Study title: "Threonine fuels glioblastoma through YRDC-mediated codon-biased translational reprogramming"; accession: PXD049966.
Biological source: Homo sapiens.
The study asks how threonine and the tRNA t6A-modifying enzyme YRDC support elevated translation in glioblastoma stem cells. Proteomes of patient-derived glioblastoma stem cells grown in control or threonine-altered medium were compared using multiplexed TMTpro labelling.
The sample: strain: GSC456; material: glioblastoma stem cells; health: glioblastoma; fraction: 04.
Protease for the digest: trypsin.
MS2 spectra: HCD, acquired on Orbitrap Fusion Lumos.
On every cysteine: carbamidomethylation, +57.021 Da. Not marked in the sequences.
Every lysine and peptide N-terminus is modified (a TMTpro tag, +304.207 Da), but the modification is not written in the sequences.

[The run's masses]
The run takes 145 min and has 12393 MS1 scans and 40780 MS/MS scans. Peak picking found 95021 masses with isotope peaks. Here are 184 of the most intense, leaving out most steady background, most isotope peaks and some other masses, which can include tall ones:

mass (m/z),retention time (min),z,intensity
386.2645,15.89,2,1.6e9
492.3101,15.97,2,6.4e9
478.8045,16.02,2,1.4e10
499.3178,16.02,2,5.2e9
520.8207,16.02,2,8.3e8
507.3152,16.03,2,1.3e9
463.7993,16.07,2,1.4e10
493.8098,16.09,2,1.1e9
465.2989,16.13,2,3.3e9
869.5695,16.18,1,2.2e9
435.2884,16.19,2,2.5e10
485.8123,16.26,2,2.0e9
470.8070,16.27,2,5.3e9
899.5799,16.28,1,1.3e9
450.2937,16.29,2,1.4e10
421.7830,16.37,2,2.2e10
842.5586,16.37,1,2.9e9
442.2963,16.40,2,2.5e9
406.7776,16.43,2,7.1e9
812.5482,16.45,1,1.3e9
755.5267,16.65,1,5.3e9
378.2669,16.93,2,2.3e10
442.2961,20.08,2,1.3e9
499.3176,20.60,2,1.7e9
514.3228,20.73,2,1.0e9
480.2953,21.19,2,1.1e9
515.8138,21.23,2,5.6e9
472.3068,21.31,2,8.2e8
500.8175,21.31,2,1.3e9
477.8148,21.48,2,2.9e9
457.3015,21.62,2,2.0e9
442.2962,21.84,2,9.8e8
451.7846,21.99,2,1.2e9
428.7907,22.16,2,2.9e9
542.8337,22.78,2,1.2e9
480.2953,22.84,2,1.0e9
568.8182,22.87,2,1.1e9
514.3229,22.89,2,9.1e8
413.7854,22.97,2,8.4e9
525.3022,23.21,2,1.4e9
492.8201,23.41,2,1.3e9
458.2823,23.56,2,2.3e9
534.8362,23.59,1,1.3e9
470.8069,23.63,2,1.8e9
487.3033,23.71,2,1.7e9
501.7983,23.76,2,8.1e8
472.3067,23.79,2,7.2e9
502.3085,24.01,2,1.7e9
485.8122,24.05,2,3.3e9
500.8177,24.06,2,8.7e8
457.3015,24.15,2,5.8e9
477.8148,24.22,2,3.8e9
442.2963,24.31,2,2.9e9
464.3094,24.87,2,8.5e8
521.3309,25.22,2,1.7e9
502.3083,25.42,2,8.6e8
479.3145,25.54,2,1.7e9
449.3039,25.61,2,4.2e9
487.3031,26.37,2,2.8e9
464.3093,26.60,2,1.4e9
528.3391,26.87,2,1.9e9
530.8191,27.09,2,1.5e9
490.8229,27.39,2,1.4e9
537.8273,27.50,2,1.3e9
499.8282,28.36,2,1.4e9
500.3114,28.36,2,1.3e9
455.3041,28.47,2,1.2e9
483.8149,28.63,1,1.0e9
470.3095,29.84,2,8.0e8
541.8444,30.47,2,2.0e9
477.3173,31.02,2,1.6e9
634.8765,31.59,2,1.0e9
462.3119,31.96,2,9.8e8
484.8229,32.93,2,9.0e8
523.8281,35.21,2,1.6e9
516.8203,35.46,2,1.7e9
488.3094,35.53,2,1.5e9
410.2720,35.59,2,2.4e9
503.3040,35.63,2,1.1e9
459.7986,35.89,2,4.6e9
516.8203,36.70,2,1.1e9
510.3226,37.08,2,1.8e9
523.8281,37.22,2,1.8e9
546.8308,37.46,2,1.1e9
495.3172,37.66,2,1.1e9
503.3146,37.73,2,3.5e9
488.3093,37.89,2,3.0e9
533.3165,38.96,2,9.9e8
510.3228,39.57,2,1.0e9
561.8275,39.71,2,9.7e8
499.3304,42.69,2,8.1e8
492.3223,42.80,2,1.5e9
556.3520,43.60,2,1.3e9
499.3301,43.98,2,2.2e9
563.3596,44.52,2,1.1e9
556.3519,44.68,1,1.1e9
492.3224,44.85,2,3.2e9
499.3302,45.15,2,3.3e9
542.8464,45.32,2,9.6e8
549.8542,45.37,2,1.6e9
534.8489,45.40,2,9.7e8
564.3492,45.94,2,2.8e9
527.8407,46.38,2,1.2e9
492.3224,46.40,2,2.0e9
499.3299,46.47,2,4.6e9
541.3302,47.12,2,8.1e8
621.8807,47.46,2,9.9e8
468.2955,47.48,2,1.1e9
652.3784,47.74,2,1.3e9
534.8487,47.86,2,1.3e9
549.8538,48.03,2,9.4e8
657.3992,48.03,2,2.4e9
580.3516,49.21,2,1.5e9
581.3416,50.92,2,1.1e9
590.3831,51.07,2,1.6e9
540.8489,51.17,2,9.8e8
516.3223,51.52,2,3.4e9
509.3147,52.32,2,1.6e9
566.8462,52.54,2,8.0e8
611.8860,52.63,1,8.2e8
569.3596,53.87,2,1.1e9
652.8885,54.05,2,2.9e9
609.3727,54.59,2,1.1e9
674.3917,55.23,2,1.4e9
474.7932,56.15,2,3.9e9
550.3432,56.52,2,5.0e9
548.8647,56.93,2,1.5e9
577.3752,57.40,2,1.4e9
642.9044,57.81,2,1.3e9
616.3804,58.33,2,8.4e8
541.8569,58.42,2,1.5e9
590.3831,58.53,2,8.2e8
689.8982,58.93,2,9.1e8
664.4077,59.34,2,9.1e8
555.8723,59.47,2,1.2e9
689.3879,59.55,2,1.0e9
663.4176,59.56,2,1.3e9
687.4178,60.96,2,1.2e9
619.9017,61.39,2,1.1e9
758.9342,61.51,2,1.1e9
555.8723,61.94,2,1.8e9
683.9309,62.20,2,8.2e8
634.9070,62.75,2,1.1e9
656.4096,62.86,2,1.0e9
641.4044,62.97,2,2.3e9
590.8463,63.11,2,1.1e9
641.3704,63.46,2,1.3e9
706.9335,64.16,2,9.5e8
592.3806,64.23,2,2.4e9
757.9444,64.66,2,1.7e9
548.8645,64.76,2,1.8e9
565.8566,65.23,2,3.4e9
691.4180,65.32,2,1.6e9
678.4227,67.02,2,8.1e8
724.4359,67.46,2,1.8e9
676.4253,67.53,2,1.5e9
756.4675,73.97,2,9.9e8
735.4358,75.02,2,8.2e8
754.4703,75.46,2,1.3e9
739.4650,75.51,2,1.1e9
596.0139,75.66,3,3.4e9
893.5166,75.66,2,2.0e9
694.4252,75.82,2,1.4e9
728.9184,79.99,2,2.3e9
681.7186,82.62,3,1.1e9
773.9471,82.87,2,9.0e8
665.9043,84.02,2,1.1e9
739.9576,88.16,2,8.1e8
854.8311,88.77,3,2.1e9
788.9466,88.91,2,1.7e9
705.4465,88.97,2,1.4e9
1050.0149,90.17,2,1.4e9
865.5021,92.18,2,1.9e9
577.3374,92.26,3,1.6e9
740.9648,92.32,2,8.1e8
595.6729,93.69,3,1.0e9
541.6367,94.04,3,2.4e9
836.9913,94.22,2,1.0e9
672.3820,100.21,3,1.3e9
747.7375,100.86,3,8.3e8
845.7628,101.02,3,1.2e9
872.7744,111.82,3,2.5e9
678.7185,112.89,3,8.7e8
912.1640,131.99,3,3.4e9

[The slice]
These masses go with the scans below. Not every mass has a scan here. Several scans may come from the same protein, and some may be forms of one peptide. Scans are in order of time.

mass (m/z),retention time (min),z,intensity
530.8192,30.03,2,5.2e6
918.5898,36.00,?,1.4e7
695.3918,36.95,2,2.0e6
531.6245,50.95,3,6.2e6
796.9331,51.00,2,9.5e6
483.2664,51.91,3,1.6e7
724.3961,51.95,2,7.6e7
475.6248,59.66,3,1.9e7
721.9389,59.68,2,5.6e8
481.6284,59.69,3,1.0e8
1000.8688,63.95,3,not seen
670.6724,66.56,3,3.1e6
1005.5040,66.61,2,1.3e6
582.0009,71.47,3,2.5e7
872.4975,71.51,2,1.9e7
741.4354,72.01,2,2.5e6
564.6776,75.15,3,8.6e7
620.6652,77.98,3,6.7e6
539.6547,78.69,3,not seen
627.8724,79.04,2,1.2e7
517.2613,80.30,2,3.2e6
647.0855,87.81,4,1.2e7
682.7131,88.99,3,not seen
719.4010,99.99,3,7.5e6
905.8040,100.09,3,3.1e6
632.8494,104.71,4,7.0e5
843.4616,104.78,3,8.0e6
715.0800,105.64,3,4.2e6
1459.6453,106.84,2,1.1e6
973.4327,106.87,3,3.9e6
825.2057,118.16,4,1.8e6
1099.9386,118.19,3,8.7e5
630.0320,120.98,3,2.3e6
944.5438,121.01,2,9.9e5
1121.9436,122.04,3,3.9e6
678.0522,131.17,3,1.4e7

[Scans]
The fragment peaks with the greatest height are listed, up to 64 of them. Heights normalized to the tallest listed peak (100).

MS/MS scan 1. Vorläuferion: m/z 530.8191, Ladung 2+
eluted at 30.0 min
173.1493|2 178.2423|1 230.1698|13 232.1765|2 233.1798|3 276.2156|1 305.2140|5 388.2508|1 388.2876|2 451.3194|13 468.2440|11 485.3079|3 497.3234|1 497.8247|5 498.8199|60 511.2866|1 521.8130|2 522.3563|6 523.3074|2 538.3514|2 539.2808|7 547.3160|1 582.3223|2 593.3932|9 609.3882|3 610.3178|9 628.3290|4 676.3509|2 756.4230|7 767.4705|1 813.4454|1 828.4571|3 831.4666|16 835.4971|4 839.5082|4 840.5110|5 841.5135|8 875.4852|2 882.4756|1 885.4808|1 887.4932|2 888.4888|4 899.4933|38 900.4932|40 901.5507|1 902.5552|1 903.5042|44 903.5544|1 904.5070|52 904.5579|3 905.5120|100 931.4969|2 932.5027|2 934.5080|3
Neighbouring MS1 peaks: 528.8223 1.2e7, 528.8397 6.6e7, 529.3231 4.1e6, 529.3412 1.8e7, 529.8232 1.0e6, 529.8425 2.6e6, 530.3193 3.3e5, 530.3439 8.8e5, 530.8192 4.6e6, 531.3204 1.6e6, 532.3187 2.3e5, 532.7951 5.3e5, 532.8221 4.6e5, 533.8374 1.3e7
Peaks accounted for: no ion series assigned
Suggested sequence: no reliable match

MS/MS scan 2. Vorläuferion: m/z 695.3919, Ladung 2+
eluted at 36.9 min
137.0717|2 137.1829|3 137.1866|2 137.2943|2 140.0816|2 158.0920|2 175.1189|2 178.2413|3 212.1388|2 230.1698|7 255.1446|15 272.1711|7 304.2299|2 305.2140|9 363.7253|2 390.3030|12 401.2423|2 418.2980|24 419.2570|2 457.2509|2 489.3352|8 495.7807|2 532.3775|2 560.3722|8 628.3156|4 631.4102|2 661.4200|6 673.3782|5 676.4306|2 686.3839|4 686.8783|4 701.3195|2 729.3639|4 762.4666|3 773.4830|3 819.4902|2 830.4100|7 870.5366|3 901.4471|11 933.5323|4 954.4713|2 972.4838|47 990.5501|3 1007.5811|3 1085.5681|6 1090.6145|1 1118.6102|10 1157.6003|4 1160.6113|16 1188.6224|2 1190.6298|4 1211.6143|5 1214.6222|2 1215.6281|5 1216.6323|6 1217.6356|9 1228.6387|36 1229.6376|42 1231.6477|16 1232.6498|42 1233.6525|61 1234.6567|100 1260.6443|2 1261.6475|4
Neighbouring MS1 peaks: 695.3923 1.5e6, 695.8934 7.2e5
Peaks accounted for: 972.4838 = y_10; 418.2980 = b_1; 255.1446 = y_2-NH3; 390.3030 = a_1; 901.4471 = y_9; 1118.6102 = b_9; 305.2140 = tag ion; 489.3352 = b_2; 560.3722 = b_3; 830.4100 = y_8; 272.1711 = y_2; 661.4200 = b_4; 729.3639 = y_7; 686.8783 = parent-NH3²⁺; 628.3156 = y_6; 686.3839 = parent-H2O²⁺; 933.5323 = b_7; 762.4666 = b_5; 990.5501 = b_8; 175.1189 = y_1; 158.0920 = y_1-NH3; 532.3775 = a_3; 457.2509 = y_4; 954.4713 = y_10-H2O; 819.4902 = b_6; 1090.6145 = a_9
Suggested sequence: IAATTGNGQPR
Estimated confidence: very strong, 99%

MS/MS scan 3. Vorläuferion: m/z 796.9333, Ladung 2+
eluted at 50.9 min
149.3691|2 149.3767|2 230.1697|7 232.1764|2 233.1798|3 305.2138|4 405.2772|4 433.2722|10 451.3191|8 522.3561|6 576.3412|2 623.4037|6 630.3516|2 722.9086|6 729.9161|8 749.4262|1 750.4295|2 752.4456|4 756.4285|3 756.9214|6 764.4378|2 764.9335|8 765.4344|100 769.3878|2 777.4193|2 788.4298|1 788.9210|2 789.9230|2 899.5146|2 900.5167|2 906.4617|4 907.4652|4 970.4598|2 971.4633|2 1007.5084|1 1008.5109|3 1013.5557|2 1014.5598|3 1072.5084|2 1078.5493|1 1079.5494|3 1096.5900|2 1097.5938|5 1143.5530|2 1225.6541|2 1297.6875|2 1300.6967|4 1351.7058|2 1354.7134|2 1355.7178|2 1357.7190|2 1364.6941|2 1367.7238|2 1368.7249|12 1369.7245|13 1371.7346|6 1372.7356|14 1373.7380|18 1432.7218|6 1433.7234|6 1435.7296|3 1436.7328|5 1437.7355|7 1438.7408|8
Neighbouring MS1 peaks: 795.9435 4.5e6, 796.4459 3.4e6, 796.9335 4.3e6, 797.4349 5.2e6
Peaks accounted for: 433.2722 = b_1; 451.3191 = y_1; 764.9335 = parent-CH4SO²⁺; 623.4037 = y_3; 522.3561 = y_2; 405.2772 = a_1; 305.2138 = tag ion; 752.4456 = y_4; 906.4617 = b_5-CH4SO; 777.4193 = b_4-CH4SO; 1096.5900 = y_7-CH4SO; 630.3516 = b_3-CH4SO; 971.4633 = b_5+i; 899.5146 = y_5; 970.4598 = b_5; 1013.5557 = y_6; 1078.5493 = b_7-CH4SO; 1007.5084 = b_6-CH4SO
Suggested sequence: QM(+15.99)NFETAK
Estimated confidence: strong, 90%

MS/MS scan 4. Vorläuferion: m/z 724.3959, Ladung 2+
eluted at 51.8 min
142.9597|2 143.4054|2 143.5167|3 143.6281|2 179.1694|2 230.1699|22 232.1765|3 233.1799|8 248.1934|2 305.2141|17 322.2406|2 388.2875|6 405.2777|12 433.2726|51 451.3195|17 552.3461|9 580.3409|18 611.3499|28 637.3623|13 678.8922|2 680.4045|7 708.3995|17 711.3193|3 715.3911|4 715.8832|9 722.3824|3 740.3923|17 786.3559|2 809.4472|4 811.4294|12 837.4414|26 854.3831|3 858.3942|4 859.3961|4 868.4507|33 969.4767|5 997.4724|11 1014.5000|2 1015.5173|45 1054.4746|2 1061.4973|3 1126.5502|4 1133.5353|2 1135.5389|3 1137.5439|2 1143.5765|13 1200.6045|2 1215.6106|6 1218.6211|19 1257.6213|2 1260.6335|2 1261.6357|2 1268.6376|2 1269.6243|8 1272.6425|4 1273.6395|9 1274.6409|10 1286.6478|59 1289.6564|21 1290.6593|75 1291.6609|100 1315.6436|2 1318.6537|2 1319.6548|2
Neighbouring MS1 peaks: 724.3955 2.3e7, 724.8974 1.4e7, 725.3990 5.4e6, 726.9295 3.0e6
Peaks accounted for: 433.2726 = b_1; 1015.5173 = y_6; 868.4507 = y_5; 611.3499 = y_2; 837.4414 = b_5; 580.3409 = b_2; 708.3995 = b_4; 305.2141 = tag ion; 740.3923 = y_3; 451.3195 = y_1; 637.3623 = b_3; 811.4294 = y_4; 405.2777 = a_1; 997.4724 = b_6; 715.8832 = parent-NH3²⁺; 552.3461 = a_2; 680.4045 = a_4; 969.4767 = a_6; 809.4472 = a_5; 715.3911 = parent-H2O²⁺; 722.3824 = y_3-H2O
Suggested sequence: QFGAECK
Estimated confidence: very strong, 99%

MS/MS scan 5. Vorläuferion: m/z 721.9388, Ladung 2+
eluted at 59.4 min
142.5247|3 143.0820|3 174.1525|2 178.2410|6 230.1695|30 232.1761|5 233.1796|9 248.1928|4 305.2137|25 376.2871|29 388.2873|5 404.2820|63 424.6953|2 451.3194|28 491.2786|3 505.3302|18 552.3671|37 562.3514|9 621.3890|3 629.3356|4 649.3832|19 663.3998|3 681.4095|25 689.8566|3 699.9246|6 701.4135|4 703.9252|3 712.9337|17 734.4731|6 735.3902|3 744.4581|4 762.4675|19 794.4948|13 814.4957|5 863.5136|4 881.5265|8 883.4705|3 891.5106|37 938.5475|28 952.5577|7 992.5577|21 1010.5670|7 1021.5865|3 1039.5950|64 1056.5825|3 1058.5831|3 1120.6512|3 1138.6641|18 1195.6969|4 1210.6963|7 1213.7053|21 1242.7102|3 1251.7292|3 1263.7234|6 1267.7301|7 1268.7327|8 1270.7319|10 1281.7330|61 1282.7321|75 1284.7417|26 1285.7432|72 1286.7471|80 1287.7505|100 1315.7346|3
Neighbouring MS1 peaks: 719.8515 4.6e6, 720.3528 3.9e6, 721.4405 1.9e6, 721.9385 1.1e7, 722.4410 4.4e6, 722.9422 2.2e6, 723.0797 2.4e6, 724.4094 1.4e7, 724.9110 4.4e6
Peaks accounted for: 1039.5950 = y_7; 404.2820 = b_1; 891.5106 = b_6; 552.3671 = y_2; 376.2871 = a_1; 451.3194 = y_1; 938.5475 = y_6; 305.2137 = tag ion; 681.4095 = y_3; 992.5577 = b_7; 762.4675 = b_5; 649.3832 = b_4; 505.3302 = b_2; 712.9337 = parent-H2O²⁺; 794.4948 = y_4; 562.3514 = b_3; 881.5265 = y_5; 734.4731 = a_5; 863.5136 = y_5-H2O; 744.4581 = b_5-H2O; 1021.5865 = y_7-H2O; 621.3890 = a_4; 663.3998 = y_3-H2O
Suggested sequence: VTGSLETK
Estimated confidence: very strong, 99%

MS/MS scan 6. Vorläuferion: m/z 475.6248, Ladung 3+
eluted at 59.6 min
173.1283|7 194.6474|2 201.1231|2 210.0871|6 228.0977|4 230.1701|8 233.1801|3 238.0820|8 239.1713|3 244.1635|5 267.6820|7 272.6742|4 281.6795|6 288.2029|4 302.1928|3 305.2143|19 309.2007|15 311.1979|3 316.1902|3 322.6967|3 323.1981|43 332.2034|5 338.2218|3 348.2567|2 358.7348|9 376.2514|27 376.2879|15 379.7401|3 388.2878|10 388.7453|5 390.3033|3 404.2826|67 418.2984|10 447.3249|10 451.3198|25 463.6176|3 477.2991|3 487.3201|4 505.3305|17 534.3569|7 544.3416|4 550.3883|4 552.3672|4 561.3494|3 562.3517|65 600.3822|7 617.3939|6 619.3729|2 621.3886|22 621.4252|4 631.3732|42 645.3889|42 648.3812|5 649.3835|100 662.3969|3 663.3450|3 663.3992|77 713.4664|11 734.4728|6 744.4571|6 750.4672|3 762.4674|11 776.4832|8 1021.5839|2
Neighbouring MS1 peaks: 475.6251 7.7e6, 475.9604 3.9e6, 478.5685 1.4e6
Compared with scan 5, the neutral mass is about 18.01 Da lighter. Shared peaks include scan 5's b_1, b_2, b_3, b_4, b_5, y_1 and y_2. Moved by the same mass: scan 5's y_3 to 663.3992, y_4 to 776.4832, y_7 to 1021.5839.
Peaks accounted for: 649.3835 = b_4; 663.3992 = y_3; 404.2826 = b_1; 562.3517 = b_3; 323.1981 = y_3-H2O²⁺; 645.3889 = y_3-H2O; 631.3732 = b_4-H2O; 451.3198 = y_1; 621.3886 = a_4; 305.2143 = tag ion; 505.3305 = b_2; 376.2879 = a_1; 762.4674 = b_5; 776.4832 = y_4; 267.6820 = y_2-H2O²⁺; 173.1283 = int(SL-CO); 534.3569 = a_3; 734.4728 = a_5; 744.4571 = b_5-H2O; 332.2034 = y_3²⁺; 388.7453 = y_4²⁺; 544.3416 = b_3-H2O; 552.3672 = y_2; 487.3201 = b_2-H2O; 379.7401 = y_4-H2O²⁺; 1021.5839 = y_7; 201.1231 = int(SL)
Suggested sequence: VTGSLE(-18.01)TK
Estimated confidence: weak, 55%
Lower-ranked matches: VTGSLET(-18.01)K - very weak, 35%
The peaks do not settle the modification site.

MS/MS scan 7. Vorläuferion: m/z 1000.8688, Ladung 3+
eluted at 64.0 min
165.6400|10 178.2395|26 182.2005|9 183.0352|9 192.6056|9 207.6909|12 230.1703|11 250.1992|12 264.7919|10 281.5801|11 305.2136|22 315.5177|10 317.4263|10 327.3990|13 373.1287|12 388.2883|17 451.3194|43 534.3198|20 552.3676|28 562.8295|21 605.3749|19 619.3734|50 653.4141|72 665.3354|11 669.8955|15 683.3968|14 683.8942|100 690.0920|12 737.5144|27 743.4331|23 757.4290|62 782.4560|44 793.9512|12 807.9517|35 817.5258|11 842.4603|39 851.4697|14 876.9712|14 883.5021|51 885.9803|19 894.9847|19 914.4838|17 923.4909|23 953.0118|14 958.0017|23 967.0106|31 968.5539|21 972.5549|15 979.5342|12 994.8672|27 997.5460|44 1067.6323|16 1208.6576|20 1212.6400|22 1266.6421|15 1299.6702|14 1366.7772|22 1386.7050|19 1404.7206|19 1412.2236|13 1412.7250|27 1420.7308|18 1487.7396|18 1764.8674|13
Peaks accounted for: 683.8942 = b_7²⁺; 653.4141 = y_3; 757.4290 = b_8²⁺; 883.5021 = y_5; 619.3734 = b_6²⁺; 997.5460 = y_6; 782.4560 = y_4; 451.3194 = y_1; 842.4603 = b_10-H2O²⁺; 807.9517 = b_9²⁺; 967.0106 = b_13²⁺; 552.3676 = y_2; 737.5144 = b_1; 994.8672 = parent-H2O³⁺; 923.4909 = b_12²⁺; 958.0017 = b_13-H2O²⁺; 305.2136 = tag ion; 1366.7772 = b_7; 1212.6400 = y_9; 562.8295 = b_5²⁺; 534.3198 = b_4²⁺; 1386.7050 = y_11; 885.9803 = b_11-H2O²⁺; 894.9847 = b_11²⁺; 1487.7396 = y_12; 914.4838 = b_12-H2O²⁺; 1067.6323 = b_4; 1266.6421 = b_19-H2O²⁺; 851.4697 = b_10²⁺; 1299.6702 = y_10; 979.5342 = y_6-H2O
Suggested sequence: KSENGLEFTSSGSANTETTK
Estimated confidence: very strong, 99%

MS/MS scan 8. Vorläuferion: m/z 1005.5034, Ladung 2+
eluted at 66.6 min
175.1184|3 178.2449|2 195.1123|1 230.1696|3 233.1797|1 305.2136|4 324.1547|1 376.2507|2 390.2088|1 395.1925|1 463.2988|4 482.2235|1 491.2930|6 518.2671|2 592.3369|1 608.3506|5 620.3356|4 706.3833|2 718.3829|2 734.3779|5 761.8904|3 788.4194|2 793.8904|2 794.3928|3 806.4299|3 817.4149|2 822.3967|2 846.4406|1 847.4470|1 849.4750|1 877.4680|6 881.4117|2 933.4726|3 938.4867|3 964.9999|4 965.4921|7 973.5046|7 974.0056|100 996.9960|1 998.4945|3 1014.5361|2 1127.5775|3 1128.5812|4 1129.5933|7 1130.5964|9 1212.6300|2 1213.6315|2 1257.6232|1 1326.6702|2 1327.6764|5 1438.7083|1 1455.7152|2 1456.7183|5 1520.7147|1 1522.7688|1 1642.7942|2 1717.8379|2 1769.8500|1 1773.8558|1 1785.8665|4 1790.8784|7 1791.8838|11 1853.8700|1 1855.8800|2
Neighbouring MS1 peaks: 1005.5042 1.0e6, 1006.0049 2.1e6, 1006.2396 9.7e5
Peaks accounted for: 1130.5964 = y_10+i; 973.5046 = parent-CH4SO²⁺; 1129.5933 = y_10; 491.2930 = b_1; 734.3779 = b_3; 463.2988 = a_1; 620.3356 = b_2; 305.2136 = tag ion; 175.1184 = y_1; 933.4726 = y_8; 881.4117 = b_4; 706.3833 = a_3; 1455.7152 = y_13-CH4SO; 1213.6315 = y_11-CH4SO+i; 817.4149 = b_4-CH4SO; 1326.6702 = y_12-CH4SO; 718.3829 = y_6; 1212.6300 = y_11-CH4SO; 1014.5361 = y_9-H2O; 518.2671 = y_4; 390.2088 = y_3; 592.3369 = a_2; 996.9960 = parent-NH3²⁺; 846.4406 = y_7
Suggested sequence: WENM(+15.99)PVSQSLQTNR
Estimated confidence: very strong, 99%

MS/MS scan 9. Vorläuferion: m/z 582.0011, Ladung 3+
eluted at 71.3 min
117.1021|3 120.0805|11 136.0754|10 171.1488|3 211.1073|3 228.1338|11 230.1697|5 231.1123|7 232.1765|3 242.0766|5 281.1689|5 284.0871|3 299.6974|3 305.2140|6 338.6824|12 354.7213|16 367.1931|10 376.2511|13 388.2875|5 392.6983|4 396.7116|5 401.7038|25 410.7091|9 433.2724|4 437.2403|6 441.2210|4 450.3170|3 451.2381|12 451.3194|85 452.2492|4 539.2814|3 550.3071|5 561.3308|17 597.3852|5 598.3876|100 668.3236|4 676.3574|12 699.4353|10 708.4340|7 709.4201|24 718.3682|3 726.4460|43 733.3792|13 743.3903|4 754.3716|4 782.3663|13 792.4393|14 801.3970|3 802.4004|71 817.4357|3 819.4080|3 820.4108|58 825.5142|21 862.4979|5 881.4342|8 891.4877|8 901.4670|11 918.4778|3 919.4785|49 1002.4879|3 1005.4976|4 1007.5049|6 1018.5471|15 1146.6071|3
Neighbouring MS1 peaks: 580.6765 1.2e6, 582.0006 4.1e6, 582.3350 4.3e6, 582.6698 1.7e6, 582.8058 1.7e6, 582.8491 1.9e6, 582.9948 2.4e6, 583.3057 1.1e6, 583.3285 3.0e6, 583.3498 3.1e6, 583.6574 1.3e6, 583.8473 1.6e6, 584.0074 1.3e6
Peaks accounted for: 598.3876 = y_2; 451.3194 = y_1; 802.4004 = b_6-H2O; 820.4108 = b_6; 919.4785 = b_7; 726.4460 = y_3; 709.4201 = y_3-NH3; 825.5142 = y_4; 561.3308 = b_3; 1018.5471 = b_8; 733.3792 = b_5; 376.2511 = b_1; 676.3574 = b_4; 228.1338 = int(VQ); 901.4670 = b_7-H2O; 120.0805 = immonium F; 891.4877 = a_7; 708.4340 = y_3-H2O; 305.2140 = tag ion; 433.2724 = b_2; 299.6974 = y_2²⁺; 1146.6071 = b_9
Suggested sequence: AGQDGSVVQFK
Estimated confidence: very strong, 99%

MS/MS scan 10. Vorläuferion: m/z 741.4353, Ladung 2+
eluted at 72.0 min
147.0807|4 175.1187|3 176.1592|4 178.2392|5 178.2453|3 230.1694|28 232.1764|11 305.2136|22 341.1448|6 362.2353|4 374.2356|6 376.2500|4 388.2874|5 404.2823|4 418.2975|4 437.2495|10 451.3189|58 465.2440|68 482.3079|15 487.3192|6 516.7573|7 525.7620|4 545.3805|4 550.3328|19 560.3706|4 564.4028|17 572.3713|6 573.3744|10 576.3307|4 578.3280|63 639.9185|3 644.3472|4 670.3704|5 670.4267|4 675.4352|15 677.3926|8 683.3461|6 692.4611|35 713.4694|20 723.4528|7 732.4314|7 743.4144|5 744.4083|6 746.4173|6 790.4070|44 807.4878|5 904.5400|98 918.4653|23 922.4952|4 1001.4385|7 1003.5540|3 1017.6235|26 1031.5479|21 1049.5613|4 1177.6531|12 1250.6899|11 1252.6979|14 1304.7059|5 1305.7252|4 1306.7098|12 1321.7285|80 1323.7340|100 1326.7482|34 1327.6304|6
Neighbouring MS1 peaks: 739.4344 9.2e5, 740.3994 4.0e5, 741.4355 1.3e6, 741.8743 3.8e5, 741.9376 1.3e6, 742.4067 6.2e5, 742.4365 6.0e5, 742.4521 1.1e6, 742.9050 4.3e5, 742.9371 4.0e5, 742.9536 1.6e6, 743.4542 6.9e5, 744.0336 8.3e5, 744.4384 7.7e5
Peaks accounted for: 904.5400 = y_5; 465.2440 = b_1; 578.3280 = b_2; 451.3189 = y_1; 790.4070 = b_4; 692.4611 = y_3; 1017.6235 = y_6; 918.4653 = b_5; 305.2136 = tag ion; 1031.5479 = b_6; 550.3328 = a_2; 564.4028 = y_2; 675.4352 = y_3-NH3; 437.2495 = a_1; 732.4314 = parent-H2O²⁺; 341.1448 = int(PDQ); 807.4878 = y_4; 1003.5540 = a_6
Suggested sequence: CLPDQLK
Estimated confidence: very strong, 99%

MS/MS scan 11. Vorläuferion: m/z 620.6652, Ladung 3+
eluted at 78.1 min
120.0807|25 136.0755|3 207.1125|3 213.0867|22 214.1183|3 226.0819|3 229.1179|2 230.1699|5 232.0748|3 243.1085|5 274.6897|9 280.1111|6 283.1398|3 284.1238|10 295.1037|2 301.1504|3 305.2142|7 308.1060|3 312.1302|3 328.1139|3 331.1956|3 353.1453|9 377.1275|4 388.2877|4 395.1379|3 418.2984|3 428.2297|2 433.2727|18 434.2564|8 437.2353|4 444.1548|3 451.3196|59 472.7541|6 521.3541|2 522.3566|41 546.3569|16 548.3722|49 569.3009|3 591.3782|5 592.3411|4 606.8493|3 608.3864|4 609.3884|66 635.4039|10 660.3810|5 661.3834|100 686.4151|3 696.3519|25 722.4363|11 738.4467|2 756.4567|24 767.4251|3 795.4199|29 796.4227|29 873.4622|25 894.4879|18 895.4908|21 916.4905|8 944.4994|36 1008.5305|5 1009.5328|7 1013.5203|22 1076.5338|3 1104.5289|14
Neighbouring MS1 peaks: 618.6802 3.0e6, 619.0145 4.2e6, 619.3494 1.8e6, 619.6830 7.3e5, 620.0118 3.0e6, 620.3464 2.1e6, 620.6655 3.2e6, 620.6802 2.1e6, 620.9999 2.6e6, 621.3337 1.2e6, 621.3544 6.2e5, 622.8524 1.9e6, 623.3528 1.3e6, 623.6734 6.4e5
Peaks accounted for: 661.3834 = b_3; 609.3884 = y_3; 451.3196 = y_1; 522.3566 = y_2; 944.4994 = b_6; 120.0807 = immonium F; 873.4622 = b_5; 756.4567 = y_4; 213.0867 = int(DP); 433.2727 = b_1; 546.3569 = b_2; 1104.5289 = b_7; 284.1238 = int(PDA); 916.4905 = y_5; 305.2142 = tag ion; 280.1111 = int(CF-CO); 591.3782 = y_3-H2O; 377.1275 = int(CFS-H2O); 308.1060 = int(CF); 1076.5338 = a_7; 395.1379 = int(CFS); 328.1139 = int(DPD); 232.0748 = int(AC); 444.1548 = int(PDAC); 738.4467 = y_4-H2O; 229.1179 = int(ID)
Suggested sequence: QIDPDACFSAK
Estimated confidence: very strong, 99%

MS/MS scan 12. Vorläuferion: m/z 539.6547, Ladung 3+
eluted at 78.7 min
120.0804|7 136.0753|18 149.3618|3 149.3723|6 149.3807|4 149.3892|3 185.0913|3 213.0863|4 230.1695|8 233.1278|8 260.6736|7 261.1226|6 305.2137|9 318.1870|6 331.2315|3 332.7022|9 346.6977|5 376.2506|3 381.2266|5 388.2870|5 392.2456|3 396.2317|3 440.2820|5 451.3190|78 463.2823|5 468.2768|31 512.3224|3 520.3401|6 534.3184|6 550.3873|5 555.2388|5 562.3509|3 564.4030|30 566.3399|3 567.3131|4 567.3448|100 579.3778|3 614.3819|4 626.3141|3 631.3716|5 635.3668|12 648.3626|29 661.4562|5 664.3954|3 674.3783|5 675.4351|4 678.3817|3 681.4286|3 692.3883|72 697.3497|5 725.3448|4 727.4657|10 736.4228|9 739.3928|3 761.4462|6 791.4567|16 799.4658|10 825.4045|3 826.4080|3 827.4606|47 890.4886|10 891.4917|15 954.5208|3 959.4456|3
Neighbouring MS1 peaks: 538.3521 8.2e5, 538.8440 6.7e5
Peaks accounted for: 451.3190 = y_1; 564.4030 = y_2; 648.3626 = b_4; 136.0753 = immonium Y; 890.4886 = b_6; 727.4657 = y_3; 305.2137 = tag ion; 534.3184 = b_3; 761.4462 = b_5; 463.2823 = b_2; 392.2456 = b_1
Suggested sequence: SAANLEYLK
Estimated confidence: very strong, 99%

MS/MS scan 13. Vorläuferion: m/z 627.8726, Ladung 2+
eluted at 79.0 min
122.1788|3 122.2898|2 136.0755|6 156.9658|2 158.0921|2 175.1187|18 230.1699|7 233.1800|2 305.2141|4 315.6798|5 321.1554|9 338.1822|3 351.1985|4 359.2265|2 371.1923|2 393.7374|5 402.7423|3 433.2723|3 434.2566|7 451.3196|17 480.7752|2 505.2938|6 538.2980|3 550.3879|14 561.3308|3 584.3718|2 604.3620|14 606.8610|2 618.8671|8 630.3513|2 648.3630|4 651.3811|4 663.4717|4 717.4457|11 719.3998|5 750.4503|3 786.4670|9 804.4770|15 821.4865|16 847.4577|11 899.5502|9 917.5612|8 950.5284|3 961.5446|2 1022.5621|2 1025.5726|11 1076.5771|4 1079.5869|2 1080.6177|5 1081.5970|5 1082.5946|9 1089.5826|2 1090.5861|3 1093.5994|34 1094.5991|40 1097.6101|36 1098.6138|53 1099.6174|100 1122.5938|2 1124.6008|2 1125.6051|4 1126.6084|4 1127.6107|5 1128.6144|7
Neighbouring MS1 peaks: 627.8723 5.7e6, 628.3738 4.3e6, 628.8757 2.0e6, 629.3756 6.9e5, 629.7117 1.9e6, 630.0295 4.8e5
Peaks accounted for: 175.1187 = y_1; 821.4865 = y_7; 804.4770 = b_5; 604.3620 = b_3; 717.4457 = b_4; 786.4670 = b_5-H2O; 321.1554 = y_2-NH3; 899.5502 = b_6-H2O; 618.8671 = parent-H2O²⁺; 917.5612 = b_6; 434.2566 = b_1; 505.2938 = b_2; 136.0755 = immonium Y; 1080.6177 = b_7; 305.2141 = tag ion; 651.3811 = y_5; 750.4503 = y_6; 338.1822 = y_2; 538.2980 = y_4; 158.0921 = y_1-NH3
Suggested sequence: EAVLSLYR
Estimated confidence: very strong, 99%

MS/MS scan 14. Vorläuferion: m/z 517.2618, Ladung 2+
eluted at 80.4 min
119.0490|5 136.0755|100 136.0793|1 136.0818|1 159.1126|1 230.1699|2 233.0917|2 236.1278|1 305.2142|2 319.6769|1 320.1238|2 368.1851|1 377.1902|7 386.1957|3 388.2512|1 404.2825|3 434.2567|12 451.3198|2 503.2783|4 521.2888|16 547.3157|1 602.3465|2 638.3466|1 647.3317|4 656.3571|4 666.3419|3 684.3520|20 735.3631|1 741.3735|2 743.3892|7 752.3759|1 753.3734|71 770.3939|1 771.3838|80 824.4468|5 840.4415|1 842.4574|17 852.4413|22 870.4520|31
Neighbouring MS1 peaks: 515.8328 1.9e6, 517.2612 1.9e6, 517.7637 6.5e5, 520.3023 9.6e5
Peaks accounted for: no ion series assigned
Suggested sequence: unknown

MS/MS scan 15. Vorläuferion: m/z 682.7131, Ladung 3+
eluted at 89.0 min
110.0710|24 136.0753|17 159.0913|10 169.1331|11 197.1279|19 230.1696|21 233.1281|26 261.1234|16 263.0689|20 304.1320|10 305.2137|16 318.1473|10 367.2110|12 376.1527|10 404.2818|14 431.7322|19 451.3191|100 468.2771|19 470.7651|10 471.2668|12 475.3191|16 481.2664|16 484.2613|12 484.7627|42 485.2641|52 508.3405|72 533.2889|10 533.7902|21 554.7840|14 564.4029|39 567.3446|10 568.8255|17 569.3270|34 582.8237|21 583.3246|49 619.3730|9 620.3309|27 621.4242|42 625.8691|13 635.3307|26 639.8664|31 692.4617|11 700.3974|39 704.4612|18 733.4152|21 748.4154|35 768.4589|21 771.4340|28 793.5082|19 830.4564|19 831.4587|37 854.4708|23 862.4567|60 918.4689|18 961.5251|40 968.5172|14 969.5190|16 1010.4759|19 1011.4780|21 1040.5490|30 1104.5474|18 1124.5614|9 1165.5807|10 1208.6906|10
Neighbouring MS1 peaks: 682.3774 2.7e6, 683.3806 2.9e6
Peaks accounted for: 451.3191 = y_1; 508.3405 = y_2; 862.4567 = b_6; 621.4242 = y_3; 961.5251 = b_7; 620.3309 = b_4; 733.4152 = b_5; 768.4589 = y_4; 704.4612 = y_4-CH4SO; 305.2137 = tag ion; 376.1527 = int(EVM(+15.99)); 318.1473 = int(M(+15.99)GL); 304.1320 = int(VM(+15.99)G); 533.2889 = y_12³⁺; 1165.5807 = b_9
Suggested sequence: SGGNLEVM(+15.99)GLM(+15.99)LGK
Estimated confidence: very strong, 99%

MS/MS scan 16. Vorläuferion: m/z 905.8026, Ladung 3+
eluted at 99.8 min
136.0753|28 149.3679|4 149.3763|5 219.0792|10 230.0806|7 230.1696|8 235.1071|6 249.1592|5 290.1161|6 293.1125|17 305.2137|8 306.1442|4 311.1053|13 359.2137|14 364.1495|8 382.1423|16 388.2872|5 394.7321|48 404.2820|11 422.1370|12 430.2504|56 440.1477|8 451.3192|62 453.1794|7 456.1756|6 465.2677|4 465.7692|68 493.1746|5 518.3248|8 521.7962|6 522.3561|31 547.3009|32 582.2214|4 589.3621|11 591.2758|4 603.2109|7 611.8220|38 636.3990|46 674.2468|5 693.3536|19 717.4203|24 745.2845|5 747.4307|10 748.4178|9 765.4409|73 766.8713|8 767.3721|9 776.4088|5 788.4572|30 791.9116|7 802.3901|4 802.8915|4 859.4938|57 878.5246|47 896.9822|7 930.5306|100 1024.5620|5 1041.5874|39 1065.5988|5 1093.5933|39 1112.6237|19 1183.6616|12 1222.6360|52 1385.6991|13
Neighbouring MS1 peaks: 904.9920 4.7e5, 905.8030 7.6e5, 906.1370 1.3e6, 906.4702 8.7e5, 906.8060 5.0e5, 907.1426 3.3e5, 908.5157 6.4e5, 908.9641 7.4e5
Peaks accounted for: 930.5306 = b_7; 765.4409 = y_4; 451.3192 = y_1; 859.4938 = b_6; 1222.6360 = b_9; 878.5246 = y_5; 636.3990 = y_3; 1041.5874 = y_6; 1093.5933 = b_8; 522.3561 = y_2; 788.4572 = b_5; 136.0753 = immonium Y; 717.4203 = b_4; 1112.6237 = y_7; 293.1125 = int(YE); 382.1423 = int(YM(+15.99)A); 311.1053 = int(YM(+15.99)); 1385.6991 = b_10; 1183.6616 = y_8; 422.1370 = int(EYM(+15.99)-H2O); 404.2820 = b_1; 589.3621 = b_3; 747.4307 = y_4-H2O; 219.0792 = int(M(+15.99)A); 748.4178 = y_4-NH3; 305.2137 = tag ion; 440.1477 = int(EYM(+15.99)); 364.1495 = int(AYE); 518.3248 = b_2; 453.1794 = int(YM(+15.99)AA); 603.2109 = int(YEYM(+15.99)); 235.1071 = int(AY); 290.1161 = int(M(+15.99)AA); 456.1756 = int(YEY); 1024.5620 = y_6-NH3; 1065.5988 = a_8; 802.8915 = y_11-H2O²⁺; 306.1442 = int(AAY)
Suggested sequence: VNAQAAAYEYM(+15.99)AAYIENAK
Estimated confidence: very strong, 99%

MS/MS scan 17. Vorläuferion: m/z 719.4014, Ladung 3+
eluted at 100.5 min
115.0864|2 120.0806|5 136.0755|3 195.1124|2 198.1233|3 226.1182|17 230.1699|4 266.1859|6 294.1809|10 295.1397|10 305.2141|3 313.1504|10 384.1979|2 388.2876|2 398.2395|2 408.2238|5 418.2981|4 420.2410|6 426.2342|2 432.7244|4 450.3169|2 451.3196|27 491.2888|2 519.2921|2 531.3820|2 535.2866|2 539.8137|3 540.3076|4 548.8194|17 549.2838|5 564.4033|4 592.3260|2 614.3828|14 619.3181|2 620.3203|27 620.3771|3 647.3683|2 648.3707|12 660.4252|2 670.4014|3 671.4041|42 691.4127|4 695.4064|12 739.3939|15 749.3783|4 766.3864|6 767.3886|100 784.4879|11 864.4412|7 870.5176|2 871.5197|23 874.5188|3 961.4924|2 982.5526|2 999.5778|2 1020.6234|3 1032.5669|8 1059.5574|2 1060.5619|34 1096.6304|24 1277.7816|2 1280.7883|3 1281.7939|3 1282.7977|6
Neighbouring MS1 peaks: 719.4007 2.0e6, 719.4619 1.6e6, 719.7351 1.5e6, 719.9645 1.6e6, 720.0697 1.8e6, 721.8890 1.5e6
Peaks accounted for: 767.3886 = b_4; 671.4041 = y_3; 1060.5619 = b_7; 620.3203 = b_3; 451.3196 = y_1; 1096.6304 = y_7; 871.5197 = y_5; 548.8194 = y_7²⁺; 226.1182 = int(PQ); 739.3939 = a_4; 614.3828 = y_2; 695.4064 = y_10²⁺; 784.4879 = y_4; 295.1397 = int(PQS-H2O); 313.1504 = int(PQS); 294.1809 = int(PPV); 1032.5669 = a_7; 864.4412 = b_5; 420.2410 = b_1; 549.2838 = b_2; 120.0806 = immonium F; 749.3783 = b_4-H2O; 540.3076 = y_7-NH3²⁺; 305.2141 = tag ion; 198.1233 = int(PQ-CO); 539.8137 = y_7-H2O²⁺; 136.0755 = immonium Y; 426.2342 = int(PQSL); 491.2888 = y_6-H2O²⁺; 592.3260 = a_3; 999.5778 = y_6; 982.5526 = y_6-NH3; 195.1124 = int(PP); 519.2921 = int(PPVPQ); 961.4924 = b_6
Suggested sequence: DEAFPPVPQSLGYK
Estimated confidence: very strong, 99%

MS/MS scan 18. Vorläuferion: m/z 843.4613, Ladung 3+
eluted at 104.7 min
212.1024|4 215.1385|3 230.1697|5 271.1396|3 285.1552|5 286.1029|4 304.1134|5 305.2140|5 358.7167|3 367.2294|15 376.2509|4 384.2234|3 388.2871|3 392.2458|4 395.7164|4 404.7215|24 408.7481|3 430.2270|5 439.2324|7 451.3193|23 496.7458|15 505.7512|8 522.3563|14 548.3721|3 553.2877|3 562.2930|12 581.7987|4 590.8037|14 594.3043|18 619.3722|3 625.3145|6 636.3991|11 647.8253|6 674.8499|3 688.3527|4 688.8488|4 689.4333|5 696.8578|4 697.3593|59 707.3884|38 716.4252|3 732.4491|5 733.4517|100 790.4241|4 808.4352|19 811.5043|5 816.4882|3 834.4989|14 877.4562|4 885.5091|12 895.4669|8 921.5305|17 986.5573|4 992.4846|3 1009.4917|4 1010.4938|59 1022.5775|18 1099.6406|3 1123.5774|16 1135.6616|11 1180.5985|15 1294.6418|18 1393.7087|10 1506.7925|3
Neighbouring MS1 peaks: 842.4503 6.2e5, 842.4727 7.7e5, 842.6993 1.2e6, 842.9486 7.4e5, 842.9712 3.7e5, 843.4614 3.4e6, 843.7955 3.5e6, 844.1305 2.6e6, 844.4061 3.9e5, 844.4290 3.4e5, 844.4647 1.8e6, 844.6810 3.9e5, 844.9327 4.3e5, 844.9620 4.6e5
Peaks accounted for: 733.4517 = y_4; 1010.4938 = b_7; 707.3884 = b_4; 451.3193 = y_1; 808.4352 = b_5; 1294.6418 = b_10; 1022.5775 = y_7; 594.3043 = b_3; 921.5305 = y_6; 1123.5774 = b_8; 1180.5985 = b_9; 367.2294 = y_4²⁺; 522.3563 = y_2; 834.4989 = y_5; 636.3991 = y_3; 1135.6616 = y_8; 1393.7087 = b_11; 895.4669 = b_6; 305.2140 = tag ion; 285.1552 = int(LGN); 304.1134 = int(TSD); 286.1029 = int(TSD-H2O); 392.2458 = b_1; 877.4562 = b_6-H2O; 212.1024 = int(PN); 790.4241 = b_5-H2O; 816.4882 = y_5-H2O; 215.1385 = int(IT); 358.7167 = y_4-NH3²⁺; 1506.7925 = b_12; 716.4252 = y_4-NH3; 271.1396 = int(GNV); 408.7481 = y_5-H2O²⁺; 619.3722 = y_3-NH3; 384.2234 = int(LGNV); 992.4846 = b_7-H2O
Suggested sequence: SSDITSDLGNVLTSTPNAK
Estimated confidence: very strong, 99%

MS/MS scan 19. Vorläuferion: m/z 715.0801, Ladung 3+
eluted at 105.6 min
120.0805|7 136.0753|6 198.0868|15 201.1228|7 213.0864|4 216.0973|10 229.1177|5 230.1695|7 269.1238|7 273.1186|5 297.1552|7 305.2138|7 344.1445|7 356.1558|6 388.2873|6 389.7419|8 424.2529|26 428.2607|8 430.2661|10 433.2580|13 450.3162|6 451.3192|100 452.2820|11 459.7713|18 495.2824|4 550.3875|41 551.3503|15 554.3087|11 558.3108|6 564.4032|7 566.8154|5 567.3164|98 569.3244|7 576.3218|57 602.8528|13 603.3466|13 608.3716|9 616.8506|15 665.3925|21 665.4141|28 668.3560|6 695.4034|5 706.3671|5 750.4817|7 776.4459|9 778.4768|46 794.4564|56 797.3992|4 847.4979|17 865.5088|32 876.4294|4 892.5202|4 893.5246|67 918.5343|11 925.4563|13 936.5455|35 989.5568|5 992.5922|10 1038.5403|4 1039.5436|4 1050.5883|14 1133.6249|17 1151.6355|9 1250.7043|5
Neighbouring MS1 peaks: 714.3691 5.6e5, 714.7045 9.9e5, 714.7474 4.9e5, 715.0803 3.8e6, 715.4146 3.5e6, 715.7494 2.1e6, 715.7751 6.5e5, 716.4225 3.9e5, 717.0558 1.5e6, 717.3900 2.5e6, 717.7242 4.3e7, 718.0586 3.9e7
Peaks accounted for: 451.3192 = y_1; 893.5246 = y_5; 794.4564 = y_4; 778.4768 = b_5; 550.3875 = y_2; 936.5455 = b_7; 865.5088 = b_6; 665.4141 = y_3; 665.3925 = b_4; 847.4979 = b_6-H2O; 1133.6249 = b_9-H2O; 551.3503 = b_2; 198.0868 = int(NT-H2O); 1050.5883 = b_8; 918.5343 = b_7-H2O; 452.2820 = b_1; 216.0973 = int(NT); 992.5922 = y_6; 776.4459 = y_4-H2O; 608.3716 = b_3; 1151.6355 = b_9; 120.0805 = immonium F; 305.2138 = tag ion; 201.1228 = int(LS); 344.1445 = int(VED); 750.4817 = a_5; 1250.7043 = b_10; 273.1186 = int(SAN); 229.1177 = int(VE)
Suggested sequence: FVGGLSANTVVEDVK
Estimated confidence: very strong, 99%

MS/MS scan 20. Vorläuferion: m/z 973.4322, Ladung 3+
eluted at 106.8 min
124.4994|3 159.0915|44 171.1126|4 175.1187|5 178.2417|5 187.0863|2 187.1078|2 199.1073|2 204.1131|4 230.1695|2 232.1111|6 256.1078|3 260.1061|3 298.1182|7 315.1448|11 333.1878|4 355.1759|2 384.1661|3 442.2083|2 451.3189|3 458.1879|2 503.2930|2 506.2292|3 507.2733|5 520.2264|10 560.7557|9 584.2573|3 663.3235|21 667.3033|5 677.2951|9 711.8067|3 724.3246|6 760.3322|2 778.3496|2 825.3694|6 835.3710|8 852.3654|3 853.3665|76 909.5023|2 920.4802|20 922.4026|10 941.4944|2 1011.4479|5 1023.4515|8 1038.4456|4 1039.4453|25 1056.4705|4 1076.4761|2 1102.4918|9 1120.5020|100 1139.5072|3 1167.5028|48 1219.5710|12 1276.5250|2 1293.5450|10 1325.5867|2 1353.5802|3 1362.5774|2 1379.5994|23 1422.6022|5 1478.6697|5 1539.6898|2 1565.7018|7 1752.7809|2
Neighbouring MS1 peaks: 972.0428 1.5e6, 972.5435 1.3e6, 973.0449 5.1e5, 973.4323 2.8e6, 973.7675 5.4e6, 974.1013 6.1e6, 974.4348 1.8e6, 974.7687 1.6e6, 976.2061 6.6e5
Peaks accounted for: 1120.5020 = y_11; 853.3665 = b_5; 1167.5028 = b_7; 159.0915 = immonium W; 1039.4453 = b_6; 1379.5994 = y_13; 663.3235 = y_6; 1219.5710 = y_12; 315.1448 = int(WQ); 922.4026 = y_9; 560.7557 = y_11²⁺; 1102.4918 = y_11-H2O; 835.3710 = y_8; 1023.4515 = y_10; 1565.7018 = y_15; 724.3246 = b_4; 825.3694 = a_5; 232.1111 = int(VC-CO); 1478.6697 = y_14; 667.3033 = b_3; 1422.6022 = b_9-H2O; 175.1187 = y_1; 507.2733 = b_2; 1011.4479 = a_6; 333.1878 = y_3; 171.1126 = int(GL); 1353.5802 = b_8; 1139.5072 = a_7; 260.1061 = int(VC); 503.2930 = y_5; 1362.5774 = y_13-NH3; 458.1879 = int(PTSGD); 778.3496 = y_7; 187.1078 = int(SV); 1325.5867 = a_8; 760.3322 = y_7-H2O; 199.1073 = int(PT); 1539.6898 = b_10
Suggested sequence: SDCGEWQWSVCVPTSGDCGLGTR
Estimated confidence: very strong, 99%

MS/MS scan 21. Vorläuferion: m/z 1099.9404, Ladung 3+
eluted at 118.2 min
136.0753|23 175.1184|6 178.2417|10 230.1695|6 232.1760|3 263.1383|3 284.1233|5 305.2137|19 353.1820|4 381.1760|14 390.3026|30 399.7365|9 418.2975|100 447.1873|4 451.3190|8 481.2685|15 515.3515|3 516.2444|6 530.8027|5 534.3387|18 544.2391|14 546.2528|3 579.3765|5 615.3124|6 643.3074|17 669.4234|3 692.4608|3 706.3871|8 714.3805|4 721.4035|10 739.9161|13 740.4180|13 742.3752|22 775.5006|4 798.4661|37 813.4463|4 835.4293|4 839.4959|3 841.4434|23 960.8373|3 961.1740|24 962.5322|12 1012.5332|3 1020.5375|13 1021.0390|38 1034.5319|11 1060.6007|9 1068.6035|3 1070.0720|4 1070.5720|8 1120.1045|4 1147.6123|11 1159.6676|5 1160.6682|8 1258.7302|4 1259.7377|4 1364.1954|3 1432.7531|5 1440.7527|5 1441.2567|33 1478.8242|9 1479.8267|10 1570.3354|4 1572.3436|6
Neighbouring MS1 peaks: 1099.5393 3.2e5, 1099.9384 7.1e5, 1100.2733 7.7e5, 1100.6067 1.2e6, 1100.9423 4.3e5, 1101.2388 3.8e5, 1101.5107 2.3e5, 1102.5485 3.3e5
Peaks accounted for: 418.2975 = b_1; 798.4661 = b_5; 390.3026 = a_1; 136.0753 = immonium Y; 305.2137 = tag ion; 534.3387 = y_4; 643.3074 = int(PPGEYV); 381.1760 = int(PPGE); 544.2391 = int(PPGEY); 739.9161 = y_10²⁺; 740.4180 = y_10²⁺+i; 1020.5375 = y_15²⁺; 1479.8267 = y_10+i; 1478.8242 = y_10; 1060.6007 = b_7; 1070.5720 = y_16²⁺+i; 706.3871 = y_6; 175.1184 = y_1; 284.1233 = int(PGE); 1440.7527 = y_23²⁺; 1159.6676 = b_8; 447.1873 = int(PGEY); 1259.7377 = b_9+i; 1258.7302 = b_9; 1070.0720 = y_16²⁺; 835.4293 = y_7; 515.3515 = b_2; 960.8373 = y_23³⁺; 546.2528 = int(PGEYV); 669.4234 = b_4; 263.1383 = int(YV)
Suggested sequence: LPPGEYVVVPSTFEPNKEGDFVLR
Estimated confidence: very strong, 99%

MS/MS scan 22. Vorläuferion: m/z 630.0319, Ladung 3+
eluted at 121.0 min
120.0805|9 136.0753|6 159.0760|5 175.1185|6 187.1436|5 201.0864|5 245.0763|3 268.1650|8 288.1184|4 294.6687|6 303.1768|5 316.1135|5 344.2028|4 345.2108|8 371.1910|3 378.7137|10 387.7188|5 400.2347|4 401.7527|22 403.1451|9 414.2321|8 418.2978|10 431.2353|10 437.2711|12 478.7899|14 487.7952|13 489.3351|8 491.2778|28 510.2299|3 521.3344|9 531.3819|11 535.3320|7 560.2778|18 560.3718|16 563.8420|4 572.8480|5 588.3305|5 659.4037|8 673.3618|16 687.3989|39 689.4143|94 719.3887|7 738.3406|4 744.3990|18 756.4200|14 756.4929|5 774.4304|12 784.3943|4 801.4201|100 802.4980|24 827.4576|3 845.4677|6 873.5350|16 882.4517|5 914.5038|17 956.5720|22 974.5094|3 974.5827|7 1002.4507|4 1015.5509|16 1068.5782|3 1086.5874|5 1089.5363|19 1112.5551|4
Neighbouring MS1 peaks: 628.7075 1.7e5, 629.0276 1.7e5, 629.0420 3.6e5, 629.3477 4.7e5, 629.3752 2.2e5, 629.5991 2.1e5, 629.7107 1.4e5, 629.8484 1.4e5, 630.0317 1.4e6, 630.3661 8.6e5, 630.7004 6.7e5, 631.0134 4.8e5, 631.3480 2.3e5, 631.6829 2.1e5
Peaks accounted for: 801.4201 = y_7; 689.4143 = b_4; 802.4980 = b_5; 956.5720 = b_7-H2O; 560.2778 = y_4; 744.3990 = y_6; 914.5038 = y_8; 673.3618 = y_5; 873.5350 = b_6; 560.3718 = b_3; 1015.5509 = y_9; 418.2978 = b_1; 431.2353 = y_3; 489.3351 = b_2; 974.5827 = b_7; 175.1185 = y_1; 201.0864 = int(AE); 1086.5874 = y_10; 303.1768 = y_2; 784.3943 = y_7-NH3; 371.1910 = int(LEQ); 1068.5782 = y_10-H2O
Suggested sequence: LAAELATLGALEQQR
Estimated confidence: very strong, 99%

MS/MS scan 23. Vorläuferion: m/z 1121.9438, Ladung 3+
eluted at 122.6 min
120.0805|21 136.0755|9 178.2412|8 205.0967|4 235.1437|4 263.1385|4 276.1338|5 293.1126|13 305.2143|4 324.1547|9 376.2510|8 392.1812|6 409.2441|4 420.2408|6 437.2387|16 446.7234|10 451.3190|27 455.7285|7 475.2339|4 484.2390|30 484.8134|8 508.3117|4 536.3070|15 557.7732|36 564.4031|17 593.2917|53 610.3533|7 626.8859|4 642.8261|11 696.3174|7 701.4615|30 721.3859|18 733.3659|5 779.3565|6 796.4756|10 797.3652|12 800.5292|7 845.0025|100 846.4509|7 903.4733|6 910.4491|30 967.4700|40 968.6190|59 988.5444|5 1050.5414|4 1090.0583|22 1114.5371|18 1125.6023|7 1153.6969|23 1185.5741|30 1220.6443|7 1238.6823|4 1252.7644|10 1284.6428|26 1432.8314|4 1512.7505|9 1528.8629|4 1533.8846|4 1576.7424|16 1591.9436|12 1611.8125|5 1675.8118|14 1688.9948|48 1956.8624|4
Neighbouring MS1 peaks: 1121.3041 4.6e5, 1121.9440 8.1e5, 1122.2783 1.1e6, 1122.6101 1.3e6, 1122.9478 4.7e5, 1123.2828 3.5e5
Peaks accounted for: 845.0025 = y_13²⁺; 968.6190 = y_6; 1688.9948 = y_13; 967.4700 = b_6; 701.4615 = y_3; 1185.5741 = b_8; 910.4491 = b_5; 451.3190 = y_1; 1284.6428 = b_9; 1153.6969 = y_8; 120.0805 = immonium F; 1114.5371 = b_7; 564.4031 = y_2; 1576.7424 = b_11; 437.2387 = int(PPEL); 536.3070 = int(PPELV); 1675.8118 = b_12; 293.1126 = int(YE); 797.3652 = b_4; 1591.9436 = y_12; 796.4756 = y_12²⁺; 1252.7644 = y_9; 324.1547 = int(PPE); 1512.7505 = b_11-CH4SO; 136.0755 = immonium Y; 484.8134 = y_6²⁺; 1220.6443 = b_9-CH4SO; 846.4509 = b_5-CH4SO; 696.3174 = b_3; 800.5292 = y_4; 392.1812 = int(VYE); 779.3565 = b_4-H2O; 903.4733 = b_6-CH4SO; 420.2408 = b_1; 733.3659 = b_4-CH4SO; 276.1338 = int(GFA); 1611.8125 = b_12-CH4SO; 1050.5414 = b_7-CH4SO; 235.1437 = int(VY-CO); 626.8859 = y_9²⁺; 205.0967 = int(GF); 305.2143 = tag ion; 263.1385 = int(VY)
Suggested sequence: DM(+15.99)ETIGFAVYEVPPELVGQPAVHLK
Estimated confidence: very strong, 99%

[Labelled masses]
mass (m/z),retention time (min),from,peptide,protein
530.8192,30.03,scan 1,not assigned,-
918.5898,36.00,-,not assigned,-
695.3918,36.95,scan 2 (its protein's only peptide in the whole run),IAATTGNGQPR,MAP3K7 (rests on one peptide)
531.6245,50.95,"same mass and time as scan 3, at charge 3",QM(+15.99)NFETAK,VDAC1
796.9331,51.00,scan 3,QM(+15.99)NFETAK,VDAC1
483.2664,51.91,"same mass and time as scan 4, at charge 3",QFGAECK,PTN
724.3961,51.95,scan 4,QFGAECK,PTN
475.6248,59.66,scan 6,VTGSLE(-18.01)TK (site uncertain),VDAC1
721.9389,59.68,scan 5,VTGSLETK,VDAC1
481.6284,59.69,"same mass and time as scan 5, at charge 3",VTGSLETK,VDAC1
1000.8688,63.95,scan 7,KSENGLEFTSSGSANTETTK,VDAC1
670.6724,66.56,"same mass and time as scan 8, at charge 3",WENM(+15.99)PVSQSLQTNR,VPS36
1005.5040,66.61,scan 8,WENM(+15.99)PVSQSLQTNR,VPS36
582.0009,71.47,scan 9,AGQDGSVVQFK,SUMO3 (or a close relative)
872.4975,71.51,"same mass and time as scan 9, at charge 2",AGQDGSVVQFK,SUMO3 (or a close relative)
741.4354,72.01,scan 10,CLPDQLK,CNOT9
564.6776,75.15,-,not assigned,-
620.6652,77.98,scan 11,QIDPDACFSAK,VDAC1
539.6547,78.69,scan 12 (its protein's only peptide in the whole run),SAANLEYLK,RGPD5 (or a close relative) (rests on one peptide)
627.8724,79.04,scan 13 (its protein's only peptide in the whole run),EAVLSLYR,MIEF1 (rests on one peptide)
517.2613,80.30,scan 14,not assigned,-
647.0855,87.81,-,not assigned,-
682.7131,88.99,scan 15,SGGNLEVM(+15.99)GLM(+15.99)LGK,COPS5
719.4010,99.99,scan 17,DEAFPPVPQSLGYK,CAPN1
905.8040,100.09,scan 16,VNAQAAAYEYM(+15.99)AAYIENAK,COPS5
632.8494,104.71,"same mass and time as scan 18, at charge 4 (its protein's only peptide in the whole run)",SSDITSDLGNVLTSTPNAK,ACBD5 (or a close relative) (rests on one peptide)
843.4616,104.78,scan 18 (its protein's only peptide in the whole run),SSDITSDLGNVLTSTPNAK,ACBD5 (or a close relative) (rests on one peptide)
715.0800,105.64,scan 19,FVGGLSANTVVEDVK,MSI2
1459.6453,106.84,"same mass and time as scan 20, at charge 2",SDCGEWQWSVCVPTSGDCGLGTR,PTN
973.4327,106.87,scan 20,SDCGEWQWSVCVPTSGDCGLGTR,PTN
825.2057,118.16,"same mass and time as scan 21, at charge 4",LPPGEYVVVPSTFEPNKEGDFVLR,CAPN1
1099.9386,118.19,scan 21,LPPGEYVVVPSTFEPNKEGDFVLR,CAPN1
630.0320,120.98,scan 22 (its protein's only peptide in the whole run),LAAELATLGALEQQR,FAM98C (rests on one peptide)
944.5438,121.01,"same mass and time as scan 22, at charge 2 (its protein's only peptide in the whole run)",LAAELATLGALEQQR,FAM98C (rests on one peptide)
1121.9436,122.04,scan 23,DM(+15.99)ETIGFAVYEVPPELVGQPAVHLK,CAPN1
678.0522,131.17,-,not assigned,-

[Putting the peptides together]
- Scans 3, 5, 6, 7 and 11: 4 peptides of Non-selective voltage-gated ion channel VDAC1 (VDAC1, P21796). These scans cover residues 34-61, 154-161 and 226-236 of its 283 residues.
- Scans 4 and 20: 2 peptides of Pleiotrophin (PTN, P21246). These scans cover residues 45-67 and 94-100 of its 168 residues.
- Scans 15 and 16: 2 peptides of COP9 signalosome complex subunit 5 (COPS5, Q92905). These scans cover residues 71-84 and 107-125 of its 334 residues.
- Scans 17, 21 and 23: 3 peptides of Calpain-1 catalytic subunit (CAPN1, P07384). These scans cover residues 58-71, 437-461 and 489-512 of its 714 residues.